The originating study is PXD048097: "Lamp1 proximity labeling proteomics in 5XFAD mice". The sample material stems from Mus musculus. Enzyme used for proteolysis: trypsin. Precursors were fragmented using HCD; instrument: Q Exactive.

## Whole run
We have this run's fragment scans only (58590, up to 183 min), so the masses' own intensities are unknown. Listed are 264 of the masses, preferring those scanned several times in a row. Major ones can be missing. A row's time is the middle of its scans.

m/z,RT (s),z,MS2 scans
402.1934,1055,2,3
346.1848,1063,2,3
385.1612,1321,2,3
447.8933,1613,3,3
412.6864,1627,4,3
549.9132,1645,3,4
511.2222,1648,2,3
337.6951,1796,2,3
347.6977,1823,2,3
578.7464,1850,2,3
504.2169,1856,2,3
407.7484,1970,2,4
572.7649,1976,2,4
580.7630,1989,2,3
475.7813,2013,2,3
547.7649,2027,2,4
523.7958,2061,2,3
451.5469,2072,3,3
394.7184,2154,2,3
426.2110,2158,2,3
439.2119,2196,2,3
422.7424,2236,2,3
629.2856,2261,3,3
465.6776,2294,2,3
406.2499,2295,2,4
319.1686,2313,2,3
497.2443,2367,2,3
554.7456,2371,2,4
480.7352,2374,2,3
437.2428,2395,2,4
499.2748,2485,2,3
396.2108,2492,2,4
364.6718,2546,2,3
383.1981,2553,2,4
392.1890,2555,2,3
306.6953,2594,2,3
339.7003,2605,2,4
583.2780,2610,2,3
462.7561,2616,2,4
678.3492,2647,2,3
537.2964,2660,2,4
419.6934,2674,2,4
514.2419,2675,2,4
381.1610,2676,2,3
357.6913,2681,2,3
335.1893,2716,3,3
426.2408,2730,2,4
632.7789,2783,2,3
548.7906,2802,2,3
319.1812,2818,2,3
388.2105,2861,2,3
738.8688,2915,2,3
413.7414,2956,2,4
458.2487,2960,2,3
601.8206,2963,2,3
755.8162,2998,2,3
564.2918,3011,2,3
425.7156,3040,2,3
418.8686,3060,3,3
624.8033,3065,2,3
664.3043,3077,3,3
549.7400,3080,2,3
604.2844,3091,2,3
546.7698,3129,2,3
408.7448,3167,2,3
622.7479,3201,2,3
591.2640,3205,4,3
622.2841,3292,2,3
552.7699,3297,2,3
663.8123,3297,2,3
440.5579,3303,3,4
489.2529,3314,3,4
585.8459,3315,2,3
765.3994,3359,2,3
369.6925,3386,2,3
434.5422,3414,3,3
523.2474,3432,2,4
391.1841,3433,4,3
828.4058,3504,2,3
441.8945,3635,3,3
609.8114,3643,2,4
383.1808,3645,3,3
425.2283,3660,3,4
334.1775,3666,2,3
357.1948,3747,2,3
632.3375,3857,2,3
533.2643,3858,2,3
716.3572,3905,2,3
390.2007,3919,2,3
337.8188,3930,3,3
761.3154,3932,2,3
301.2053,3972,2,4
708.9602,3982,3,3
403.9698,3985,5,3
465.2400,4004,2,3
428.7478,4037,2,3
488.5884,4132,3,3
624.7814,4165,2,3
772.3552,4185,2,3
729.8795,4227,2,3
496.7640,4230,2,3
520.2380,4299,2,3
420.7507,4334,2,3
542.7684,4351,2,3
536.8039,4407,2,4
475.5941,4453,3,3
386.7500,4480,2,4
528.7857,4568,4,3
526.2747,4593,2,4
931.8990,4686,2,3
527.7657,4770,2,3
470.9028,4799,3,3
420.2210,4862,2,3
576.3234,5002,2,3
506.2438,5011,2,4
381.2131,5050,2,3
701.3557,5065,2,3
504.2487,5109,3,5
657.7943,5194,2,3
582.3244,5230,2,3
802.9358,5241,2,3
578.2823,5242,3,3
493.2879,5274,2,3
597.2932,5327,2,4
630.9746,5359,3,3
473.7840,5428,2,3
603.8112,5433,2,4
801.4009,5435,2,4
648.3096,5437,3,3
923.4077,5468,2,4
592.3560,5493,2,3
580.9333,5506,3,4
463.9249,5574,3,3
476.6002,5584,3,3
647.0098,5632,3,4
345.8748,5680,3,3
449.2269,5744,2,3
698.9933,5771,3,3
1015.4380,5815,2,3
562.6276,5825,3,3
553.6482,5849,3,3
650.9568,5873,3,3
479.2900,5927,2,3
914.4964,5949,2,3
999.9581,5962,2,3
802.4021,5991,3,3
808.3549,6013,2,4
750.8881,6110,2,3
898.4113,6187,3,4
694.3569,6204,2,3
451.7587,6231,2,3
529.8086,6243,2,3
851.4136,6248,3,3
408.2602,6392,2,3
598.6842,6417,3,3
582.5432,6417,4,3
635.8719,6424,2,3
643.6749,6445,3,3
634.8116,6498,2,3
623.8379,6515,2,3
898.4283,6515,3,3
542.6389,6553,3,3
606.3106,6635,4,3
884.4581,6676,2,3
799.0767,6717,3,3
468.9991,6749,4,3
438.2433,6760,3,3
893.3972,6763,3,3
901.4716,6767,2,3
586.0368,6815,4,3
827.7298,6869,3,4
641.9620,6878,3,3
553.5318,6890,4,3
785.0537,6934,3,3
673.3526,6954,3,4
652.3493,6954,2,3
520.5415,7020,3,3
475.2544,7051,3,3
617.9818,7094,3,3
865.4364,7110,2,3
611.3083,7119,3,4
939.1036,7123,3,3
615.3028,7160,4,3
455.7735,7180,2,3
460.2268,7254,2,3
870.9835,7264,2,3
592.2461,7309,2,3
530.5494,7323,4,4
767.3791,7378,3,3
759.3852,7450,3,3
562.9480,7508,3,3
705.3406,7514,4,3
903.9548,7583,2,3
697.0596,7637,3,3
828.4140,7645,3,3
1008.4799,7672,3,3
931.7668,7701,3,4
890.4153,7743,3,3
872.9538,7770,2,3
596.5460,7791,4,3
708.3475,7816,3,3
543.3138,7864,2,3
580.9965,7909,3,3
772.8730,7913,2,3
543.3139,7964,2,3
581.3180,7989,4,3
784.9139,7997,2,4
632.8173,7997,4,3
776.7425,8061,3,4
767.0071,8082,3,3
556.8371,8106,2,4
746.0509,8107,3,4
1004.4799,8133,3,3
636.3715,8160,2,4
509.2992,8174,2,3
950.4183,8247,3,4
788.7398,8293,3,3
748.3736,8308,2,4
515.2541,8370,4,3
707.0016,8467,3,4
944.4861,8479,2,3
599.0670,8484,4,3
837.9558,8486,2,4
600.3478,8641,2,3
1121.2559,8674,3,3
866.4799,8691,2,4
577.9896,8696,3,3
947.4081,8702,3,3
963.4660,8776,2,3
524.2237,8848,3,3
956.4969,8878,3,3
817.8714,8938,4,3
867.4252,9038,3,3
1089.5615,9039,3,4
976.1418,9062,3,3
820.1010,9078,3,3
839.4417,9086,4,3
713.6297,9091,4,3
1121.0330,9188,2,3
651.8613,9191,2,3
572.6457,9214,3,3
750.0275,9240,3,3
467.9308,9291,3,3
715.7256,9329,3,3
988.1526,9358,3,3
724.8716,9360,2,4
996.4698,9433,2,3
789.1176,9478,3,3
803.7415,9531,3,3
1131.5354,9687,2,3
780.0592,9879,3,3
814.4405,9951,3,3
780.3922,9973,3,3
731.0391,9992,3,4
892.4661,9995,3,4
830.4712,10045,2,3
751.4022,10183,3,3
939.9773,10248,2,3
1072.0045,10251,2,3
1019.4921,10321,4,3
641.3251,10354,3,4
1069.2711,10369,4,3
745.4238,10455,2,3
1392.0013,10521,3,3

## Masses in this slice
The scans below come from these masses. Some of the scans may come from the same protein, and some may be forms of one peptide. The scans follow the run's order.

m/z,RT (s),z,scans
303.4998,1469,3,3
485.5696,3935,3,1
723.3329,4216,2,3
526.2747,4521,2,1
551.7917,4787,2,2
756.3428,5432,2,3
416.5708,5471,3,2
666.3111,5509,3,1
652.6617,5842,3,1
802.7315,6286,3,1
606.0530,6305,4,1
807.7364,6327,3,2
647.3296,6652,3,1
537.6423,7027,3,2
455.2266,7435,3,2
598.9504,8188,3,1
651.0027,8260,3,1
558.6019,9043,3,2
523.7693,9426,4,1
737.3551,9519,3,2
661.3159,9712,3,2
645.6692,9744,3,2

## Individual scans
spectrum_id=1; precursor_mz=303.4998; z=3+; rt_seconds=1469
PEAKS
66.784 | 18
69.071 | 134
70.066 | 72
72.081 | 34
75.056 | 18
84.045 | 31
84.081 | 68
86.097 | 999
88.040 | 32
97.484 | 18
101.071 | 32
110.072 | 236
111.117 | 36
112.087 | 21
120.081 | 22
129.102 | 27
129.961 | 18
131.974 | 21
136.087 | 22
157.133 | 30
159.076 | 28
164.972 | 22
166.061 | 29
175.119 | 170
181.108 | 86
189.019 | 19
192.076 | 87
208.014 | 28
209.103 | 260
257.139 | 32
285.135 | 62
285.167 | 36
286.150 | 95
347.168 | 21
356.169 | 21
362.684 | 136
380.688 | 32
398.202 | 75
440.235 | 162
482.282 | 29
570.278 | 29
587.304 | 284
Proposed peptides:
#1 IAHFHQR [very high]
Protein: 2-amino-3-ketobutyrate coenzyme A ligase, mitochondrial (Gcat, O88986)
Peaks accounted for:
84.045: immonium Q-NH3
86.097: immonium L/I
101.071: immonium Q
110.072: immonium H
112.087: immonium R-NH3
120.081: immonium F
157.133: a2
175.119: y1
181.108: internal AH-CO
209.103: internal AH
257.139: internal HF-CO
285.135: internal HF
285.167: y2-H2O
286.150: y2-NH3
356.169: internal AHF
362.684: y5++
398.202: y6++
440.235: y3
570.278: y4-NH3
587.304: y4

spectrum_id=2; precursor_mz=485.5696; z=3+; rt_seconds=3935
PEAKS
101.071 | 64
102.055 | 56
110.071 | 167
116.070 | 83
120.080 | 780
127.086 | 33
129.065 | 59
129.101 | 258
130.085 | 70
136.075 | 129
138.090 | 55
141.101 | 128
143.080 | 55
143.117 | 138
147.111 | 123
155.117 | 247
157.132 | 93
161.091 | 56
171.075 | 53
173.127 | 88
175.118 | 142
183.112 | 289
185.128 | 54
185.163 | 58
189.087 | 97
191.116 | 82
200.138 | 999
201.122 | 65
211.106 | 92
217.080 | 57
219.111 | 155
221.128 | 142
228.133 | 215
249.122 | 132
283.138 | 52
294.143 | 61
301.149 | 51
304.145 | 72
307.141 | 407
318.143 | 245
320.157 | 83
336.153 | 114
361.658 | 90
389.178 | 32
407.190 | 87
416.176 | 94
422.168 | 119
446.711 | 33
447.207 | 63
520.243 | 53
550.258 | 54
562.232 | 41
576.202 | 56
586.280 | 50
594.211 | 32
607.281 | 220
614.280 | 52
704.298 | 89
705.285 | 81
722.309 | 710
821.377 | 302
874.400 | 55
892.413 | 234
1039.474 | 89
Proposed peptides:
#1 NLSTFAVDGKDC(cam)K [very high]
Protein: Glutamine amidotransferase-like class 1 domain-containing protein 3, mitochondrial (Gatd3, Q9D172)
Peaks accounted for:
120.080: immonium F
129.101: y1-H2O
130.085: y1-NH3
147.111: y1
161.091: internal ST-CO
171.075: internal ST-H2O
173.127: internal LS-CO
183.112: internal LS-H2O
189.087: internal ST
191.116: internal FA-CO
200.138: a2
201.122: internal LS
211.106: b2-NH3
219.111: internal FA
221.128: internal TF-CO
228.133: b2
249.122: internal TF
301.149: internal DGK
304.145: y5++
307.141: y2
318.143: internal STF-H2O
320.157: internal TFA
336.153: internal STF
361.658: y6++
407.190: internal STFA
416.176: internal DGKD
422.168: y3
446.711: y8++
520.243: y9++
550.258: y4
607.281: y5
614.280: y11++
704.298: y6-H2O
705.285: y6-NH3
722.309: y6
821.377: y7
874.400: y8-H2O
892.413: y8
1039.474: y9

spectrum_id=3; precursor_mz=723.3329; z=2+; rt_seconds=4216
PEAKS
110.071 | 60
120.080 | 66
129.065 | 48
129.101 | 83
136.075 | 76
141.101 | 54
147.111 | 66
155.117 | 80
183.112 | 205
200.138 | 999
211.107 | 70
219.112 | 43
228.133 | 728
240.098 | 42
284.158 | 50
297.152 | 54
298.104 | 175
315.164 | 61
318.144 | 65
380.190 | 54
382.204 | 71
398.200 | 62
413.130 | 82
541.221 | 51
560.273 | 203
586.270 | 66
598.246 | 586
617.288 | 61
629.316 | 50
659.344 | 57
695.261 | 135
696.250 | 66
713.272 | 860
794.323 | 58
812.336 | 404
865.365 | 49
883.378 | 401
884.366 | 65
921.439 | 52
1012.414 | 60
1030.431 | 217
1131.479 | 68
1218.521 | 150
Relative to scan 2, the neutral mass is about 9.04 Da lighter. The peaks in common include that scan's b2 and y1. Moved by the same mass: scan 2's y2 to 298.104, y3 to 413.130, y4 to 541.221, y5 to 598.246, y6 to 713.272.
Proposed peptides:
#1 NLSTFAVDGKDC(triox)K [high]
Protein: Glutamine amidotransferase-like class 1 domain-containing protein 3, mitochondrial (Gatd3, Q9D172)
Peaks accounted for:
120.080: immonium F
129.101: y1-H2O
147.111: y1
200.138: a2
211.107: b2-NH3
219.112: internal FA
228.133: b2
297.152: b3-H2O
298.104: y2
315.164: b3
398.200: b4-H2O
413.130: y3
541.221: y4
598.246: y5
617.288: b6-NH3
695.261: y6-H2O
696.250: y6-NH3
713.272: y6
794.323: y7-H2O
812.336: y7
865.365: y8-H2O
883.378: y8
1030.431: y9
1131.479: y10
1218.521: y11

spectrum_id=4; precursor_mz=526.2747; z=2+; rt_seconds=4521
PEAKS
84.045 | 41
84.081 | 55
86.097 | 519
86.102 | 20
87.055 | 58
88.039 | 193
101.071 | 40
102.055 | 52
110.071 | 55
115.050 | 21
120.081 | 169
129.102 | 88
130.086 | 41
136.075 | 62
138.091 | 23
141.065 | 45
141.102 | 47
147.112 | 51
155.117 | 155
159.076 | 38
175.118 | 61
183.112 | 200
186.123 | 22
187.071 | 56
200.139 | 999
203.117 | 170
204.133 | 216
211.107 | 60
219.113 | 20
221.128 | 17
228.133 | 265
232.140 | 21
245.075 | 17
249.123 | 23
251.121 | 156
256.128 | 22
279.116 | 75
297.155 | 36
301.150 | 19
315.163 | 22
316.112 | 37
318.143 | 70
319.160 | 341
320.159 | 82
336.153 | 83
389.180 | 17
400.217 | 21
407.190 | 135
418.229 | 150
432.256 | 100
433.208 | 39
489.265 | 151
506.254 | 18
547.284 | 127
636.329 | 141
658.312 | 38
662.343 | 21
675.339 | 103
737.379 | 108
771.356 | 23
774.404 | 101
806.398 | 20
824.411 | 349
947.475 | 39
Against scan 2, the neutral mass is about 403.15 Da lighter. The peaks in common include that scan's b2 and y1. Shifted by that mass: scan 2's y5 to 204.133 (y2 here), y6 to 319.160 (y3 here), y7 to 418.229 (y4 here), y8 to 489.265 (y5 here), y9 to 636.329 (y6 here).
Proposed peptides:
#1 NLSTFAVDGK [very high]
Protein: Glutamine amidotransferase-like class 1 domain-containing protein 3, mitochondrial (Gatd3, Q9D172)
Peaks accounted for:
84.081: immonium K-NH3
86.097: immonium L/I
87.055: a1
88.039: immonium D
120.081: immonium F
129.102: y1-H2O
130.086: y1-NH3
147.112: y1
186.123: y2-H2O
200.139: a2
204.133: y2
211.107: b2-NH3
219.113: internal FA
221.128: internal TF-CO
228.133: b2
249.123: internal TF
297.155: b3-H2O
301.150: y3-H2O
315.163: b3
318.143: internal STF-H2O
319.160: y3
320.159: internal TFA
336.153: internal STF
400.217: y4-H2O
407.190: internal STFA
418.229: y4
433.208: internal FAVD
489.265: y5
636.329: y6
737.379: y7
806.398: y8-H2O
824.411: y8

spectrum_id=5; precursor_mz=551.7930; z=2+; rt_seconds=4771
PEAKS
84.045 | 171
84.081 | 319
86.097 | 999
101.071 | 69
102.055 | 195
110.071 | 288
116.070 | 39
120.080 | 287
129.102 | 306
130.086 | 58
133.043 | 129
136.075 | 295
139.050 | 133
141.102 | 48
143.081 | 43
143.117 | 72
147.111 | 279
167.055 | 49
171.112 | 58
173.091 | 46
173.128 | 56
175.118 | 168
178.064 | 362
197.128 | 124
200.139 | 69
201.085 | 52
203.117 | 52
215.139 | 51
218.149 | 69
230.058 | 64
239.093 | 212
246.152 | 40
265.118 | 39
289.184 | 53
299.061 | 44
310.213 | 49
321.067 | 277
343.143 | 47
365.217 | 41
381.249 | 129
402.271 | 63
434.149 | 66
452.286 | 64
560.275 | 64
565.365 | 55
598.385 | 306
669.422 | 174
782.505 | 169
Proposed peptides:
#1 C(cam)C(cam)IAPVLAAK [very high]
Protein: Glutamine amidotransferase-like class 1 domain-containing protein 3, mitochondrial (Gatd3, Q9D172)
Peaks accounted for:
84.081: immonium K-NH3
86.097: immonium L/I
129.102: y1-H2O
130.086: y1-NH3
133.043: a1
147.111: y1
200.139: y2-H2O
218.149: y2
289.184: y3
321.067: b2
381.249: internal IAPV
402.271: y4
434.149: b3
598.385: y6
669.422: y7
782.505: y8

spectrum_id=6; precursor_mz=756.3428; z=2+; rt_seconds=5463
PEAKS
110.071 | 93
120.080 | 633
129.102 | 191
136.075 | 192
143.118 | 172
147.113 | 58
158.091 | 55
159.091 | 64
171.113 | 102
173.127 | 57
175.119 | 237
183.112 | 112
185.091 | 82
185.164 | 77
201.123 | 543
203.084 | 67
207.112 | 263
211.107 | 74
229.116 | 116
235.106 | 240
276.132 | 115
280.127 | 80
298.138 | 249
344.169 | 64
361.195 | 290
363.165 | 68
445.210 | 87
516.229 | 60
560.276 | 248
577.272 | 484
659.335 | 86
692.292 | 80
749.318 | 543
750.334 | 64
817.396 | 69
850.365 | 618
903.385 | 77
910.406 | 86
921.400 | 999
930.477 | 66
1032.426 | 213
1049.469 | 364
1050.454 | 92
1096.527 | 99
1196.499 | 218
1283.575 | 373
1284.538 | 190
Proposed peptides:
#1 EVSFQATGDSEWR [very high]
Protein: Complement component 1 Q subcomponent-binding protein, mitochondrial (C1qbp, O35658)
Peaks accounted for:
120.080: immonium F
158.091: y1-NH3
159.091: immonium W
175.119: y1
201.123: a2
207.112: internal SF-CO
211.107: b2-H2O
229.116: b2
235.106: internal SF
276.132: internal FQ
298.138: b3-H2O
344.169: y2-NH3
361.195: y2
363.165: internal SFQ
445.210: b4-H2O
516.229: y9-H2O++
577.272: y4
692.292: y5
749.318: y6
850.365: y7
903.385: y8-H2O
921.400: y8
1032.426: y9-NH3
1049.469: y9
1283.575: y11

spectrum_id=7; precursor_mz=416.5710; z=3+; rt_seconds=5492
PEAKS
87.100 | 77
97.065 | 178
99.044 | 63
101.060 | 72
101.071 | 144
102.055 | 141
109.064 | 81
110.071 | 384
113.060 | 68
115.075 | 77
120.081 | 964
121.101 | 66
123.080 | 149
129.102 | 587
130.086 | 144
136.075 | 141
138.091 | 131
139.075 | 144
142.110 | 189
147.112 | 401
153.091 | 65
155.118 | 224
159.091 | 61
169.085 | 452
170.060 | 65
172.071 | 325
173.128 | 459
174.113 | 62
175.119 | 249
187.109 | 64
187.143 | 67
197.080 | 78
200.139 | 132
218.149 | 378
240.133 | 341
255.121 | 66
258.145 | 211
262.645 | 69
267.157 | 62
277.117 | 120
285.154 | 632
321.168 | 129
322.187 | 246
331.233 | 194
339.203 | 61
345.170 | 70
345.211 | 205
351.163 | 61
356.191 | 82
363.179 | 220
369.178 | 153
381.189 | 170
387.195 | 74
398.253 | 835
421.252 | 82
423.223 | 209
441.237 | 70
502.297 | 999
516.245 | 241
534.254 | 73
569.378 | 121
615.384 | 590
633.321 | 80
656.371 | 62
Proposed peptides:
#1 EKEFVLGNLAK [very high]
Protein: Alanine aminotransferase 2 (Gpt2, Q8BGT5)
Peaks accounted for:
102.055: a1
120.081: immonium F
129.102: y1-H2O
130.086: y1-NH3
147.112: y1
200.139: y2-H2O
218.149: y2
240.133: b2-H2O
258.145: b2
285.154: internal LGN
331.233: y3
356.191: internal GNLA
369.178: b3-H2O
502.297: y5
516.245: b4-H2O
534.254: b4
615.384: y6
633.321: b5

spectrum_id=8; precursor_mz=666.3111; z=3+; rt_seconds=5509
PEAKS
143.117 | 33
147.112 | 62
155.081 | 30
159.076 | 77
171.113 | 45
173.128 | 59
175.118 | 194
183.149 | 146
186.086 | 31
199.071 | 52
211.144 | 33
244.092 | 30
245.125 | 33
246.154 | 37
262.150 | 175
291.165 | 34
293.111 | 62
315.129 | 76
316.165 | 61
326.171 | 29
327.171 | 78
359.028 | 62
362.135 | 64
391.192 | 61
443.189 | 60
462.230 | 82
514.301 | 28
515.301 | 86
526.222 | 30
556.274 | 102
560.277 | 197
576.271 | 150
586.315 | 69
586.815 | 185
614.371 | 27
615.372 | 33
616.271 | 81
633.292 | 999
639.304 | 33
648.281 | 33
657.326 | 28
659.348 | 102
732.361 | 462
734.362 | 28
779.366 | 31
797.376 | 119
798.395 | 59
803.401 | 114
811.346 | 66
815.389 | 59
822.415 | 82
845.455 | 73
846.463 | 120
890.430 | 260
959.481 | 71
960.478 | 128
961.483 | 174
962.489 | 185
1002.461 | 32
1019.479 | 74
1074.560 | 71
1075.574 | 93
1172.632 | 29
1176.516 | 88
Proposed peptides: unknown

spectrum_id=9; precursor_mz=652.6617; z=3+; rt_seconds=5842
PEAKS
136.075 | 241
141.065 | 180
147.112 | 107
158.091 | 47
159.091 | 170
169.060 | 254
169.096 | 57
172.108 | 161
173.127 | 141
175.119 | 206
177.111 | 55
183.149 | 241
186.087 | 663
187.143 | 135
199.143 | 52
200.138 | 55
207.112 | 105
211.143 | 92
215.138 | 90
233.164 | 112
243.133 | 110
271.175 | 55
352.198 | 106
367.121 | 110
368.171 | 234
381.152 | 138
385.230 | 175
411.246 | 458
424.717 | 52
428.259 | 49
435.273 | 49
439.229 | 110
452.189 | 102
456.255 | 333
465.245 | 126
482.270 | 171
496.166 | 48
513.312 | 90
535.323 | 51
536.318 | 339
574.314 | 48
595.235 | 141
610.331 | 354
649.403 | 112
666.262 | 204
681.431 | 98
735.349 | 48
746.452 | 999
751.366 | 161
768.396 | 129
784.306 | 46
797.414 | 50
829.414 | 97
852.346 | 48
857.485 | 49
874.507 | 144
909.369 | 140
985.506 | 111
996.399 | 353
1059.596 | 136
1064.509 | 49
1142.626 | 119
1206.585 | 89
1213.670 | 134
Proposed peptides:
#1 ANIGDAHAM(ox)GQQPITFLR [very high]
Protein: Alanine aminotransferase 2 (Gpt2, Q8BGT5)
Peaks accounted for:
158.091: a2
169.060: b2-NH3
175.119: y1
186.087: b2
271.175: a3
381.152: internal GDAH
435.273: y3
536.318: y4
649.403: y5
746.452: y6
797.414: y15-CH4SO++
829.414: y15++
857.485: y7-NH3
874.507: y7
1059.596: y9
1142.626: y10-CH4SO
1213.670: y11-CH4SO

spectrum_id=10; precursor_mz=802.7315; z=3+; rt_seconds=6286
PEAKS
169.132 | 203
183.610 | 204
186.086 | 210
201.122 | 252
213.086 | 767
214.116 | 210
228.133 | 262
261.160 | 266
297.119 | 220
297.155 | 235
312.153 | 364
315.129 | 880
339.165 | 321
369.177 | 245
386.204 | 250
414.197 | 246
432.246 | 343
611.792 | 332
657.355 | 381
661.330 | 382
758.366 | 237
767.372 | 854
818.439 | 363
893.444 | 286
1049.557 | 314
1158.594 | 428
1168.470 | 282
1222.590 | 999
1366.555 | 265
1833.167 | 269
Proposed peptides:
#1 GGAEVQIFAPDVPQ(deam)M(ox)HVIDHTK [very low]
Protein: Glutamine amidotransferase-like class 1 domain-containing protein 3, mitochondrial (Gatd3, Q9D172), if the peptide is right
Peaks accounted for:
186.086: b3
213.086: internal PD
228.133: internal VQ
261.160: internal IF
297.119: b4-H2O
312.153: internal PDV
315.129: b4
386.204: a5
414.197: b5
611.792: y10++
661.330: y11++
758.366: y13-H2O++
767.372: y13++
1158.594: y10-CH4SO
1222.590: y10

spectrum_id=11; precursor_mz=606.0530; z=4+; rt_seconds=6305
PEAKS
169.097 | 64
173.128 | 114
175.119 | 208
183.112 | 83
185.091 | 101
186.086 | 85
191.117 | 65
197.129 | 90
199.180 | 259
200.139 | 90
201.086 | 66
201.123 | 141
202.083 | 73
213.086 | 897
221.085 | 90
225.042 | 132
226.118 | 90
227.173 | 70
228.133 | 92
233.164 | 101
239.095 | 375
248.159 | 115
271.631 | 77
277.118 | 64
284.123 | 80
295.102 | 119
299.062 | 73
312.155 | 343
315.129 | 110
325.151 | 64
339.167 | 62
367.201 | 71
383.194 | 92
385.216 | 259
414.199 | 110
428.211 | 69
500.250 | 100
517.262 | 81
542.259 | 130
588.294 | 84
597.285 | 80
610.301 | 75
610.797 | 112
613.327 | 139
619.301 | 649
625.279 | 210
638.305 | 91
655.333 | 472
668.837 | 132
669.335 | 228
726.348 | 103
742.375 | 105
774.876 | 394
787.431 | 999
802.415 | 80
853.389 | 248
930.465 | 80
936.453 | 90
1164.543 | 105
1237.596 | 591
Proposed peptides:
#1 GGAEVQIFAPDVPQM(ox)H(ox)VIDHTK [low]
#2 GGAEVQIFAPDVP(ox)QM(ox)HVIDHTK [very low]
Same sequence; the site is what is uncertain.
Protein: Glutamine amidotransferase-like class 1 domain-containing protein 3, mitochondrial (Gatd3, Q9D172), if the peptide is right
Fragments explained for the leading candidate:
186.086: b3
248.159: y2
284.123: internal APD
312.155: internal PDV
315.129: b4
383.194: internal APDV
385.216: y3
414.199: b5
428.211: internal AEVQ
500.250: y4
542.259: b6
610.301: y10-H2O++
610.797: y10-NH3++
613.327: y5
619.301: y10++
638.305: b7-NH3
655.333: b7
668.837: y11++
726.348: y12++
774.876: y13++
802.415: b8
1237.596: y10

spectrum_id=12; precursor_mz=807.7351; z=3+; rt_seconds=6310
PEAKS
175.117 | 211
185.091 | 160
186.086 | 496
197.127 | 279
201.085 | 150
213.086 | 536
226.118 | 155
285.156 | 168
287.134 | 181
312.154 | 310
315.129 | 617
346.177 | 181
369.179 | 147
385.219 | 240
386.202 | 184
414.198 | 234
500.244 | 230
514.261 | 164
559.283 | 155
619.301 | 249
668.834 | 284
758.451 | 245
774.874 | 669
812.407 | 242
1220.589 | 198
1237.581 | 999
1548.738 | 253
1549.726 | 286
Proposed peptides:
#1 GGAEVQIFAPDVPQM(ox)H(ox)VIDHTK [very low]
#2 GGAEVQIFAPDVP(ox)QM(ox)HVIDHTK [very low]
Same sequence; the site is what is uncertain.
Protein: Glutamine amidotransferase-like class 1 domain-containing protein 3, mitochondrial (Gatd3, Q9D172), if the peptide is right
Fragments explained for the leading candidate:
185.091: internal PD-CO
186.086: b3
197.127: internal VP
201.085: internal AE
213.086: internal PD
226.118: internal PQ
287.134: a4
312.154: internal PDV
315.129: b4
385.219: y3
386.202: a5
414.198: b5
500.244: y4
619.301: y10++
668.834: y11++
774.874: y13++
1548.738: y13

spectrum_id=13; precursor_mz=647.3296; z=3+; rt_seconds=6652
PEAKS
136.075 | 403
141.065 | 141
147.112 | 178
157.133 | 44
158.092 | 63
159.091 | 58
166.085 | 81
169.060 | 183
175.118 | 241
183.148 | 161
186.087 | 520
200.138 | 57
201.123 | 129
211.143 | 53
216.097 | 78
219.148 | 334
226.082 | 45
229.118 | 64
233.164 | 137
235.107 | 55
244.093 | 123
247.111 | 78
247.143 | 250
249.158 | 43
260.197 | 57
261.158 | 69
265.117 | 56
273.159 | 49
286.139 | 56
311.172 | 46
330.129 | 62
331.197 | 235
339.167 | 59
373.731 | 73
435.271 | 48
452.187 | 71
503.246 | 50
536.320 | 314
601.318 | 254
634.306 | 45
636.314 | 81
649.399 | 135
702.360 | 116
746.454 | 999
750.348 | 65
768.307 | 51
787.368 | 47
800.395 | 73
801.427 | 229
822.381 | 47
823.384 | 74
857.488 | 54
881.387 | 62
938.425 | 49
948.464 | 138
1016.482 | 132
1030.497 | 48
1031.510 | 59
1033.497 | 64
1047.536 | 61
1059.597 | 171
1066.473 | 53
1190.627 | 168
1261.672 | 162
Compared with scan 9, the neutral mass is about 16.00 Da lighter. Shared peaks include scan 9's b2, y1, y3, y4, y5, y6 and y9.
Proposed peptides:
#1 ANIGDAHAMGQQPITFLR [very high]
Protein: Alanine aminotransferase 2 (Gpt2, Q8BGT5)
Peaks accounted for:
158.092: a2
169.060: b2-NH3
175.118: y1
183.148: internal PI-CO
186.087: b2
211.143: internal PI
233.164: internal FL-CO
244.093: internal GDA
261.158: internal FL
286.139: internal IGD
339.167: b4-NH3
373.731: y6++
435.271: y3
536.320: y4
649.399: y5
746.454: y6
750.348: b8
857.488: y7-NH3
881.387: b9
938.425: b10
1059.597: y9
1066.473: b11
1190.627: y10
1261.672: y11

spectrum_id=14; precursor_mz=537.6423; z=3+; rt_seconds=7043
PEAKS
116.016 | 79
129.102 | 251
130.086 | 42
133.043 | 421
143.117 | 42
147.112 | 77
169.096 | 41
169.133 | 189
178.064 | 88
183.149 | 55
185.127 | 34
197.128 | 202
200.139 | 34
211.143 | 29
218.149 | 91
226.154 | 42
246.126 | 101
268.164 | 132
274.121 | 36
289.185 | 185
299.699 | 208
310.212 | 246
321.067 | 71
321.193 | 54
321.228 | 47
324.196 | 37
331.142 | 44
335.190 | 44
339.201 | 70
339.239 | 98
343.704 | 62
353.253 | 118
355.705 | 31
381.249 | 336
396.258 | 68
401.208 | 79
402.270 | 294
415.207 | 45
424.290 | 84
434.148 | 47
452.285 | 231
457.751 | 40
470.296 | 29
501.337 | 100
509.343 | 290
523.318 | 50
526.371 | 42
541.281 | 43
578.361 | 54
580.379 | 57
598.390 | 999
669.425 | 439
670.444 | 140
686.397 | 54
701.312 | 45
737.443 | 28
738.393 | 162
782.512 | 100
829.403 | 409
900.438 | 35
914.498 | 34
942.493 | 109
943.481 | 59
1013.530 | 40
Relative to scan 5, the neutral mass is about 508.33 Da heavier. The peaks in common include that scan's y1, y2, y3, y4, y6, y7 and y8. Shifted by that mass: that scan's b2 to 829.403 (b7 here), b3 to 942.493 (b8 here).
Proposed peptides:
#1 KPIGLC(cam)C(cam)IAPVLAAK [very high]
Protein: Glutamine amidotransferase-like class 1 domain-containing protein 3, mitochondrial (Gatd3, Q9D172)
Peaks accounted for:
129.102: y1-H2O
130.086: y1-NH3
133.043: immonium C(cam)
147.112: y1
169.096: internal AP
169.133: internal PV-CO
183.149: internal PI-CO
185.127: internal IA
197.128: internal PV
200.139: y2-H2O
211.143: internal PI
218.149: y2
226.154: b2
246.126: internal LC(cam)-CO
268.164: internal PIG
274.121: internal LC(cam)
289.185: y3
299.699: y6++
310.212: internal PVL
321.067: internal C(cam)C(cam)
321.228: b3-H2O
331.142: internal GLC(cam)
335.190: b6++
339.239: b3
381.249: internal PIGL
396.258: b4
402.270: y4
415.207: b7++
434.148: internal LC(cam)C(cam)
452.285: internal PVLAA
501.337: y5
509.343: b5
541.281: internal PIGLC(cam)
598.390: y6
669.425: y7
701.312: internal PIGLC(cam)C(cam)
782.512: y8
829.403: b7
914.498: a8
942.493: b8
1013.530: b9

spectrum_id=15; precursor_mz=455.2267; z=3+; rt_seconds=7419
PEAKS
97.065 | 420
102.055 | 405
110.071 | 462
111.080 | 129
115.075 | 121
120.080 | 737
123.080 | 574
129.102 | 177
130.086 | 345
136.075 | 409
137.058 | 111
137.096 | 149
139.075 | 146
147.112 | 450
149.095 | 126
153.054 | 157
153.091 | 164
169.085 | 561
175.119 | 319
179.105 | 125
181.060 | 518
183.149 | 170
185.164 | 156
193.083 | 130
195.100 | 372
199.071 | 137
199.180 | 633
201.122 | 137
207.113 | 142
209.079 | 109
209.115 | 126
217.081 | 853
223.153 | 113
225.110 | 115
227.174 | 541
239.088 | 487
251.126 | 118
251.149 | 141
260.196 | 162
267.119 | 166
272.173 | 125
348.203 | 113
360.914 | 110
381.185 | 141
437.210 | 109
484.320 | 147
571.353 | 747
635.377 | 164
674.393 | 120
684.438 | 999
Proposed peptides: unassigned

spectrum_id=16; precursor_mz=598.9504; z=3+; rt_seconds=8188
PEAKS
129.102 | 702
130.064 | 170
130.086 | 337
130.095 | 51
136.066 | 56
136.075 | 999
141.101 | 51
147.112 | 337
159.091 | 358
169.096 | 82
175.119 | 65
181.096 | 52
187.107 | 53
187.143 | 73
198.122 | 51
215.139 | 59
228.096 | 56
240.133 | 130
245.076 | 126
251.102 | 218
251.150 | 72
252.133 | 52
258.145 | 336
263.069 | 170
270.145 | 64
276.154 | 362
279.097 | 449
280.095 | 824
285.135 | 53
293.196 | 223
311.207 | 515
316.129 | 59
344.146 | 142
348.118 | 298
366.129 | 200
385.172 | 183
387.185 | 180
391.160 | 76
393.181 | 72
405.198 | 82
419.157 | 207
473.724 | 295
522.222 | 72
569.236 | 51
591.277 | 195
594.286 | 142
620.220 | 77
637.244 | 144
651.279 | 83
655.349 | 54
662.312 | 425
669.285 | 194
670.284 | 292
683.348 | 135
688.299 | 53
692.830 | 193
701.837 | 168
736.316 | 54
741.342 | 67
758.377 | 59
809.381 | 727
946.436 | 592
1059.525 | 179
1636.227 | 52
Proposed peptides:
#1 KC(triox)IEDVIHFAWEEK [moderate]
Protein: Alanine aminotransferase 2 (Gpt2, Q8BGT5), if the peptide is right
Peaks accounted for:
129.102: y1-H2O
130.086: y1-NH3
147.112: y1
159.091: immonium W
245.076: internal ED
251.150: internal IH
258.145: y2-H2O
263.069: b2-NH3
276.154: y2
280.095: b2
285.135: internal HF
316.129: internal WE
344.146: internal EDV
387.185: y3-H2O
393.181: b3
405.198: y3
473.724: y7++
522.222: b4
591.277: y4
620.220: b5-NH3
637.244: b5
662.312: y5
692.830: y11-H2O++
701.837: y11++
736.316: b6
758.377: y12++
809.381: y6
946.436: y7
1059.525: y8

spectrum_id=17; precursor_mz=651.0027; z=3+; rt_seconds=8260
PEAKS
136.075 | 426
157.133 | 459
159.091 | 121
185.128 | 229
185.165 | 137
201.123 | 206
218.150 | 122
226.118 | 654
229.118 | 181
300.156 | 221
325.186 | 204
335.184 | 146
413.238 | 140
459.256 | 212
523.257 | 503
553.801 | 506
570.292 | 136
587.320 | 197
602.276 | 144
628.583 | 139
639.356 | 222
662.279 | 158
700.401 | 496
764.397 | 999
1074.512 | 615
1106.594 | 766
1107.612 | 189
Proposed peptides:
#1 ALDLLM(ox)ESNAIIQSM(ox)AAK [high]
Protein: 2-amino-3-ketobutyrate coenzyme A ligase, mitochondrial (Gcat, O88986)
Peaks accounted for:
157.133: a2
185.128: b2
201.123: y2-NH3
218.150: y2
229.118: internal LD
300.156: b3
413.238: b4
459.256: y5-CH4SO
523.257: y5
700.401: y7-CH4SO
764.397: y7
1074.512: b10

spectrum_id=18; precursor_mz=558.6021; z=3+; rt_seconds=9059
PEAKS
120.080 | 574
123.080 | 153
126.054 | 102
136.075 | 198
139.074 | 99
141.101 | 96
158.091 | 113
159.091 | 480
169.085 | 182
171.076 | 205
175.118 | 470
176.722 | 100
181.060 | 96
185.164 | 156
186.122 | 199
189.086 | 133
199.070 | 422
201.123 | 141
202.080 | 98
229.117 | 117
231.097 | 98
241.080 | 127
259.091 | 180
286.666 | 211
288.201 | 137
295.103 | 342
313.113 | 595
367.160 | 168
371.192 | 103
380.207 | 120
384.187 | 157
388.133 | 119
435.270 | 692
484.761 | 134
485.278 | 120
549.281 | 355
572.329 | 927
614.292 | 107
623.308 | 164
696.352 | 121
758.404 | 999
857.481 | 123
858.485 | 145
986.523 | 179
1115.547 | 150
Proposed peptides:
#1 ESNVEEEVWHFLR [very high]
Protein: Inorganic pyrophosphatase 2, mitochondrial (Ppa2, Q91VM9)
Peaks accounted for:
120.080: immonium F
158.091: y1-NH3
159.091: immonium W
175.118: y1
189.086: a2
199.070: b2-H2O
201.123: internal VE-CO
202.080: internal SN
229.117: internal VE
231.097: internal EE-CO
241.080: internal EE-H2O
259.091: internal EE
286.666: y4++
288.201: y2
313.113: b3-H2O
371.192: y5-NH3++
388.133: internal EEE
435.270: y3
484.761: y7-H2O++
549.281: y8-H2O++
572.329: y4
614.292: y9-NH3++
758.404: y5
857.481: y6
986.523: y7
1115.547: y8

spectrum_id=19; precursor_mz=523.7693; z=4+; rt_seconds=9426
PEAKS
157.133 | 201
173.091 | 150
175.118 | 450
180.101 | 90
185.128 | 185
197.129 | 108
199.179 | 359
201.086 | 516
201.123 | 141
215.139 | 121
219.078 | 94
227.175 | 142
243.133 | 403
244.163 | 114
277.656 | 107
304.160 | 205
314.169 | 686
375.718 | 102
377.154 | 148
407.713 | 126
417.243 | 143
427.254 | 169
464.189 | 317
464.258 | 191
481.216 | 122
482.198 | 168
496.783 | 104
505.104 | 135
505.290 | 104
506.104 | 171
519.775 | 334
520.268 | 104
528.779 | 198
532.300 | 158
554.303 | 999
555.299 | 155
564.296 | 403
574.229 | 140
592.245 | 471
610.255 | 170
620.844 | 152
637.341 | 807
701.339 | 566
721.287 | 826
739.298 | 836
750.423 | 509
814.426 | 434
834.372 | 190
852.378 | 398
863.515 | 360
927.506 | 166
Proposed peptides:
#1 EQHSQELLAELLM(ox)HLER [very high]
Protein: FAST kinase domain-containing protein 4 (Tbrg4, Q91YM4)
Peaks accounted for:
157.133: internal LA-CO
173.091: internal AE-CO
175.118: y1
185.128: internal LA
199.179: internal LL-CO
201.086: internal AE
215.139: internal EL-CO
227.175: internal LL
243.133: internal EL
277.656: y4++
304.160: y2
314.169: internal LAE
375.718: y6-CH4SO++
377.154: b3-H2O
407.713: y6++
417.243: y3
427.254: internal ELLA
464.189: b4-H2O
464.258: y7++
481.216: internal QHSQ
482.198: b4
519.775: y8-H2O++
520.268: y8-NH3++
528.779: y8++
532.300: y9-CH4SO++
554.303: y4
555.299: y9-H2O++
564.296: y9++
592.245: b5-H2O
610.255: b5
620.844: y10++
637.341: y5-CH4SO
701.339: y5
721.287: b6-H2O
739.298: b6
750.423: y6-CH4SO
814.426: y6
834.372: b7-H2O
852.378: b7
927.506: y7

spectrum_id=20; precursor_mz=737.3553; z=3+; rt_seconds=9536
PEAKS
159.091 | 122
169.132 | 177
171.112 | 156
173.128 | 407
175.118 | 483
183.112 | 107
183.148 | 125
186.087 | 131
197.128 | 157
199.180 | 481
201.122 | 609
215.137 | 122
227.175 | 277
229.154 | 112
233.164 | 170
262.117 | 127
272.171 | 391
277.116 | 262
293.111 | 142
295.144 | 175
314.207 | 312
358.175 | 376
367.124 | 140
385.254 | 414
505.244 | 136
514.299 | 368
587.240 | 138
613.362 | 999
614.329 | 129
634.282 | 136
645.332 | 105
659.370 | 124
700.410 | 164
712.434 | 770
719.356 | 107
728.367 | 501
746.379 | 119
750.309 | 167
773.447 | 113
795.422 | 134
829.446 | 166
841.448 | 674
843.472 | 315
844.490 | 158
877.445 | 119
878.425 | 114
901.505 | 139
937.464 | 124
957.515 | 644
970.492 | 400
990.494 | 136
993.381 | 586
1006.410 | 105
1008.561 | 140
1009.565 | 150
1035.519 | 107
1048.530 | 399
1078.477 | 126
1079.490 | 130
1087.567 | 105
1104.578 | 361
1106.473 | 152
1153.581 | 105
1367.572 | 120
Proposed peptides:
#1 ARN(deam)DEYENLFNMVVEIPR [high]
Protein: Inorganic pyrophosphatase 2, mitochondrial (Ppa2, Q91VM9)
Peaks accounted for:
175.118: y1
272.171: y2
385.254: y3
514.299: y4
587.240: b5
613.362: y5
712.434: y6
750.309: b6
843.472: y7
957.515: y8
993.381: b8
1078.477: a9
1079.490: a9 M+1
1087.567: y9-NH3
1104.578: y9
1106.473: b9
1367.572: b11

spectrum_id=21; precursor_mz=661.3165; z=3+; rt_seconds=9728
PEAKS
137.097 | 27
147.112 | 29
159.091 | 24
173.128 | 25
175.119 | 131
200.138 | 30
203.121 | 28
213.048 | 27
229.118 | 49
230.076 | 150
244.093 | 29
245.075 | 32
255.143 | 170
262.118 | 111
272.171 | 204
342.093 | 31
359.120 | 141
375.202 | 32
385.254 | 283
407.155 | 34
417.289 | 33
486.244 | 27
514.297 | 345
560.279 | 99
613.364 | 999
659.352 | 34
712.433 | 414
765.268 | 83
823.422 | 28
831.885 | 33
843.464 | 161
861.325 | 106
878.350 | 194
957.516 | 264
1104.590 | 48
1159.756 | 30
Compared with scan 20, this peptide measures about 228.12 Da lighter. Shared peaks include scan 20's y2, y3, y4, y5, y6, y7, y8 and y9. Moved by the same mass: that scan's b5 to 359.120 (b3 here), b8 to 765.268 (b6 here), b9 to 878.350 (b7 here).
Proposed peptides:
#1 NDEYENLFNMVVEIPR [very high]
Protein: Inorganic pyrophosphatase 2, mitochondrial (Ppa2, Q91VM9)
Peaks accounted for:
175.119: y1
213.048: b2-NH3
229.118: internal VE
230.076: b2
244.093: internal EN
245.075: internal DE
255.143: y2-NH3
262.118: internal FN
272.171: y2
342.093: b3-NH3
359.120: b3
375.202: internal NLF
385.254: y3
407.155: internal YEN
514.297: y4
613.364: y5
712.433: y6
765.268: b6
843.464: y7
861.325: b7-NH3
878.350: b7
957.516: y8
1104.590: y9

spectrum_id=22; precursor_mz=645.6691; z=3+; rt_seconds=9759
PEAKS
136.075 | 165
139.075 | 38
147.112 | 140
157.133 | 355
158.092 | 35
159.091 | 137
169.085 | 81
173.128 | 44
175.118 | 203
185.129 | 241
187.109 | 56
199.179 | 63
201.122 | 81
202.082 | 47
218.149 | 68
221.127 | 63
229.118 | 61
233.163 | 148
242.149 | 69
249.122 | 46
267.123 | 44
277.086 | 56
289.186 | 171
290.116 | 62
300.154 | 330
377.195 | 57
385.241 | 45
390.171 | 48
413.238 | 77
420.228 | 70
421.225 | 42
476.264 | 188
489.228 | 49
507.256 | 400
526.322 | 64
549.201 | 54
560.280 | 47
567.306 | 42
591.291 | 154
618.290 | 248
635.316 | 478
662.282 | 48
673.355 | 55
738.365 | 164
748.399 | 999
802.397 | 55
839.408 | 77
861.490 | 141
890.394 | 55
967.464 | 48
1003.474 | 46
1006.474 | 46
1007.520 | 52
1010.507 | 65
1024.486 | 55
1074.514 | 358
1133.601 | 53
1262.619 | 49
Against scan 17, the neutral mass is about 16.00 Da lighter. The peaks in common include scan 17's b2, b3, b4, b10 and y2. Shifted by that mass: that scan's y5 to 507.256, y7 to 748.399.
Proposed peptides:
#1 ALDLLM(ox)ESNAIIQSMAAK [very high]
Protein: 2-amino-3-ketobutyrate coenzyme A ligase, mitochondrial (Gcat, O88986)
Peaks accounted for:
147.112: y1
157.133: a2
185.129: b2
201.122: y2-NH3
202.082: internal SN
218.149: y2
229.118: internal LD
242.149: internal IQ
277.086: internal M(ox)E
289.186: y3
290.116: internal SMA
300.154: b3
385.241: a4
390.171: internal LM(ox)E
413.238: b4
420.228: y4
507.256: y5
526.322: b5
567.306: y11++
618.290: y6-NH3
635.316: y6
673.355: b6
748.399: y7
802.397: b7
861.490: y8
1003.474: b9
1010.507: b10-CH4SO
1074.514: b10
1133.601: y11
1262.619: y12
Apparently also in the isolation window: LFSMENWGGATFDVAMR/3 at m/z 644.63, with y1 175.118, y3 377.195, y4 476.264, y5 591.291, y7 839.408, y9 967.464, y10 1024.486

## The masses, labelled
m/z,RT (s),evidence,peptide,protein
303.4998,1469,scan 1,IAHFHQR,Gcat
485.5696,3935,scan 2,NLSTFAVDGKDC(cam)K,Gatd3
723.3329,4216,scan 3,NLSTFAVDGKDC(triox)K,Gatd3
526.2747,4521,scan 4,NLSTFAVDGK,Gatd3
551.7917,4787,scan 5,C(cam)C(cam)IAPVLAAK,Gatd3
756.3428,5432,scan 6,EVSFQATGDSEWR,C1qbp
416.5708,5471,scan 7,EKEFVLGNLAK,Gpt2
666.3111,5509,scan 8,unlabelled,-
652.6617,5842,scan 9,ANIGDAHAM(ox)GQQPITFLR,Gpt2
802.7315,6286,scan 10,GGAEVQIFAPDVPQ(deam)M(ox)HVIDHTK (only a guess),"Gatd3, if the peptide is right"
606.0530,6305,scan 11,GGAEVQIFAPDVPQM(ox)H(ox)VIDHTK (only a guess),"Gatd3, if the peptide is right"
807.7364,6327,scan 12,GGAEVQIFAPDVPQM(ox)H(ox)VIDHTK (only a guess),"Gatd3, if the peptide is right"
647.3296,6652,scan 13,ANIGDAHAMGQQPITFLR,Gpt2
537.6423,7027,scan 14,KPIGLC(cam)C(cam)IAPVLAAK,Gatd3
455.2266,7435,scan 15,unlabelled,-
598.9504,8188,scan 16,KC(triox)IEDVIHFAWEEK (uncertain),"Gpt2, if the peptide is right"
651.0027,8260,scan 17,ALDLLM(ox)ESNAIIQSM(ox)AAK,Gcat
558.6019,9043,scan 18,ESNVEEEVWHFLR,Ppa2
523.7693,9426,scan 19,EQHSQELLAELLM(ox)HLER,Tbrg4
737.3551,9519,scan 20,ARN(deam)DEYENLFNMVVEIPR,Ppa2
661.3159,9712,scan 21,NDEYENLFNMVVEIPR,Ppa2
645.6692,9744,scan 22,ALDLLM(ox)ESNAIIQSMAAK,Gcat

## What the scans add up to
- Scans 1, 17 and 22: 2 peptides of 2-amino-3-ketobutyrate coenzyme A ligase, mitochondrial (Gcat, O88986). These scans cover residues 116-122 and 306-323 of its 416 residues.
- Scans 2, 3, 4, 5 and 14: 4 peptides of Glutamine amidotransferase-like class 1 domain-containing protein 3, mitochondrial (Gatd3, Q9D172). These scans cover residues 140-152 and 169-183 of its 266 residues. Scans 10, 11 and 12 may belong here too.
- Scans 7, 9 and 13: 2 peptides of Alanine aminotransferase 2 (Gpt2, Q8BGT5). These scans cover residues 93-110 and 404-414 of its 522 residues. Scan 16 may belong here too.
- Scans 18, 20 and 21: 3 peptides of Inorganic pyrophosphatase 2, mitochondrial (Ppa2, Q91VM9). These scans cover residues 78-95 and 317-329 of its 330 residues.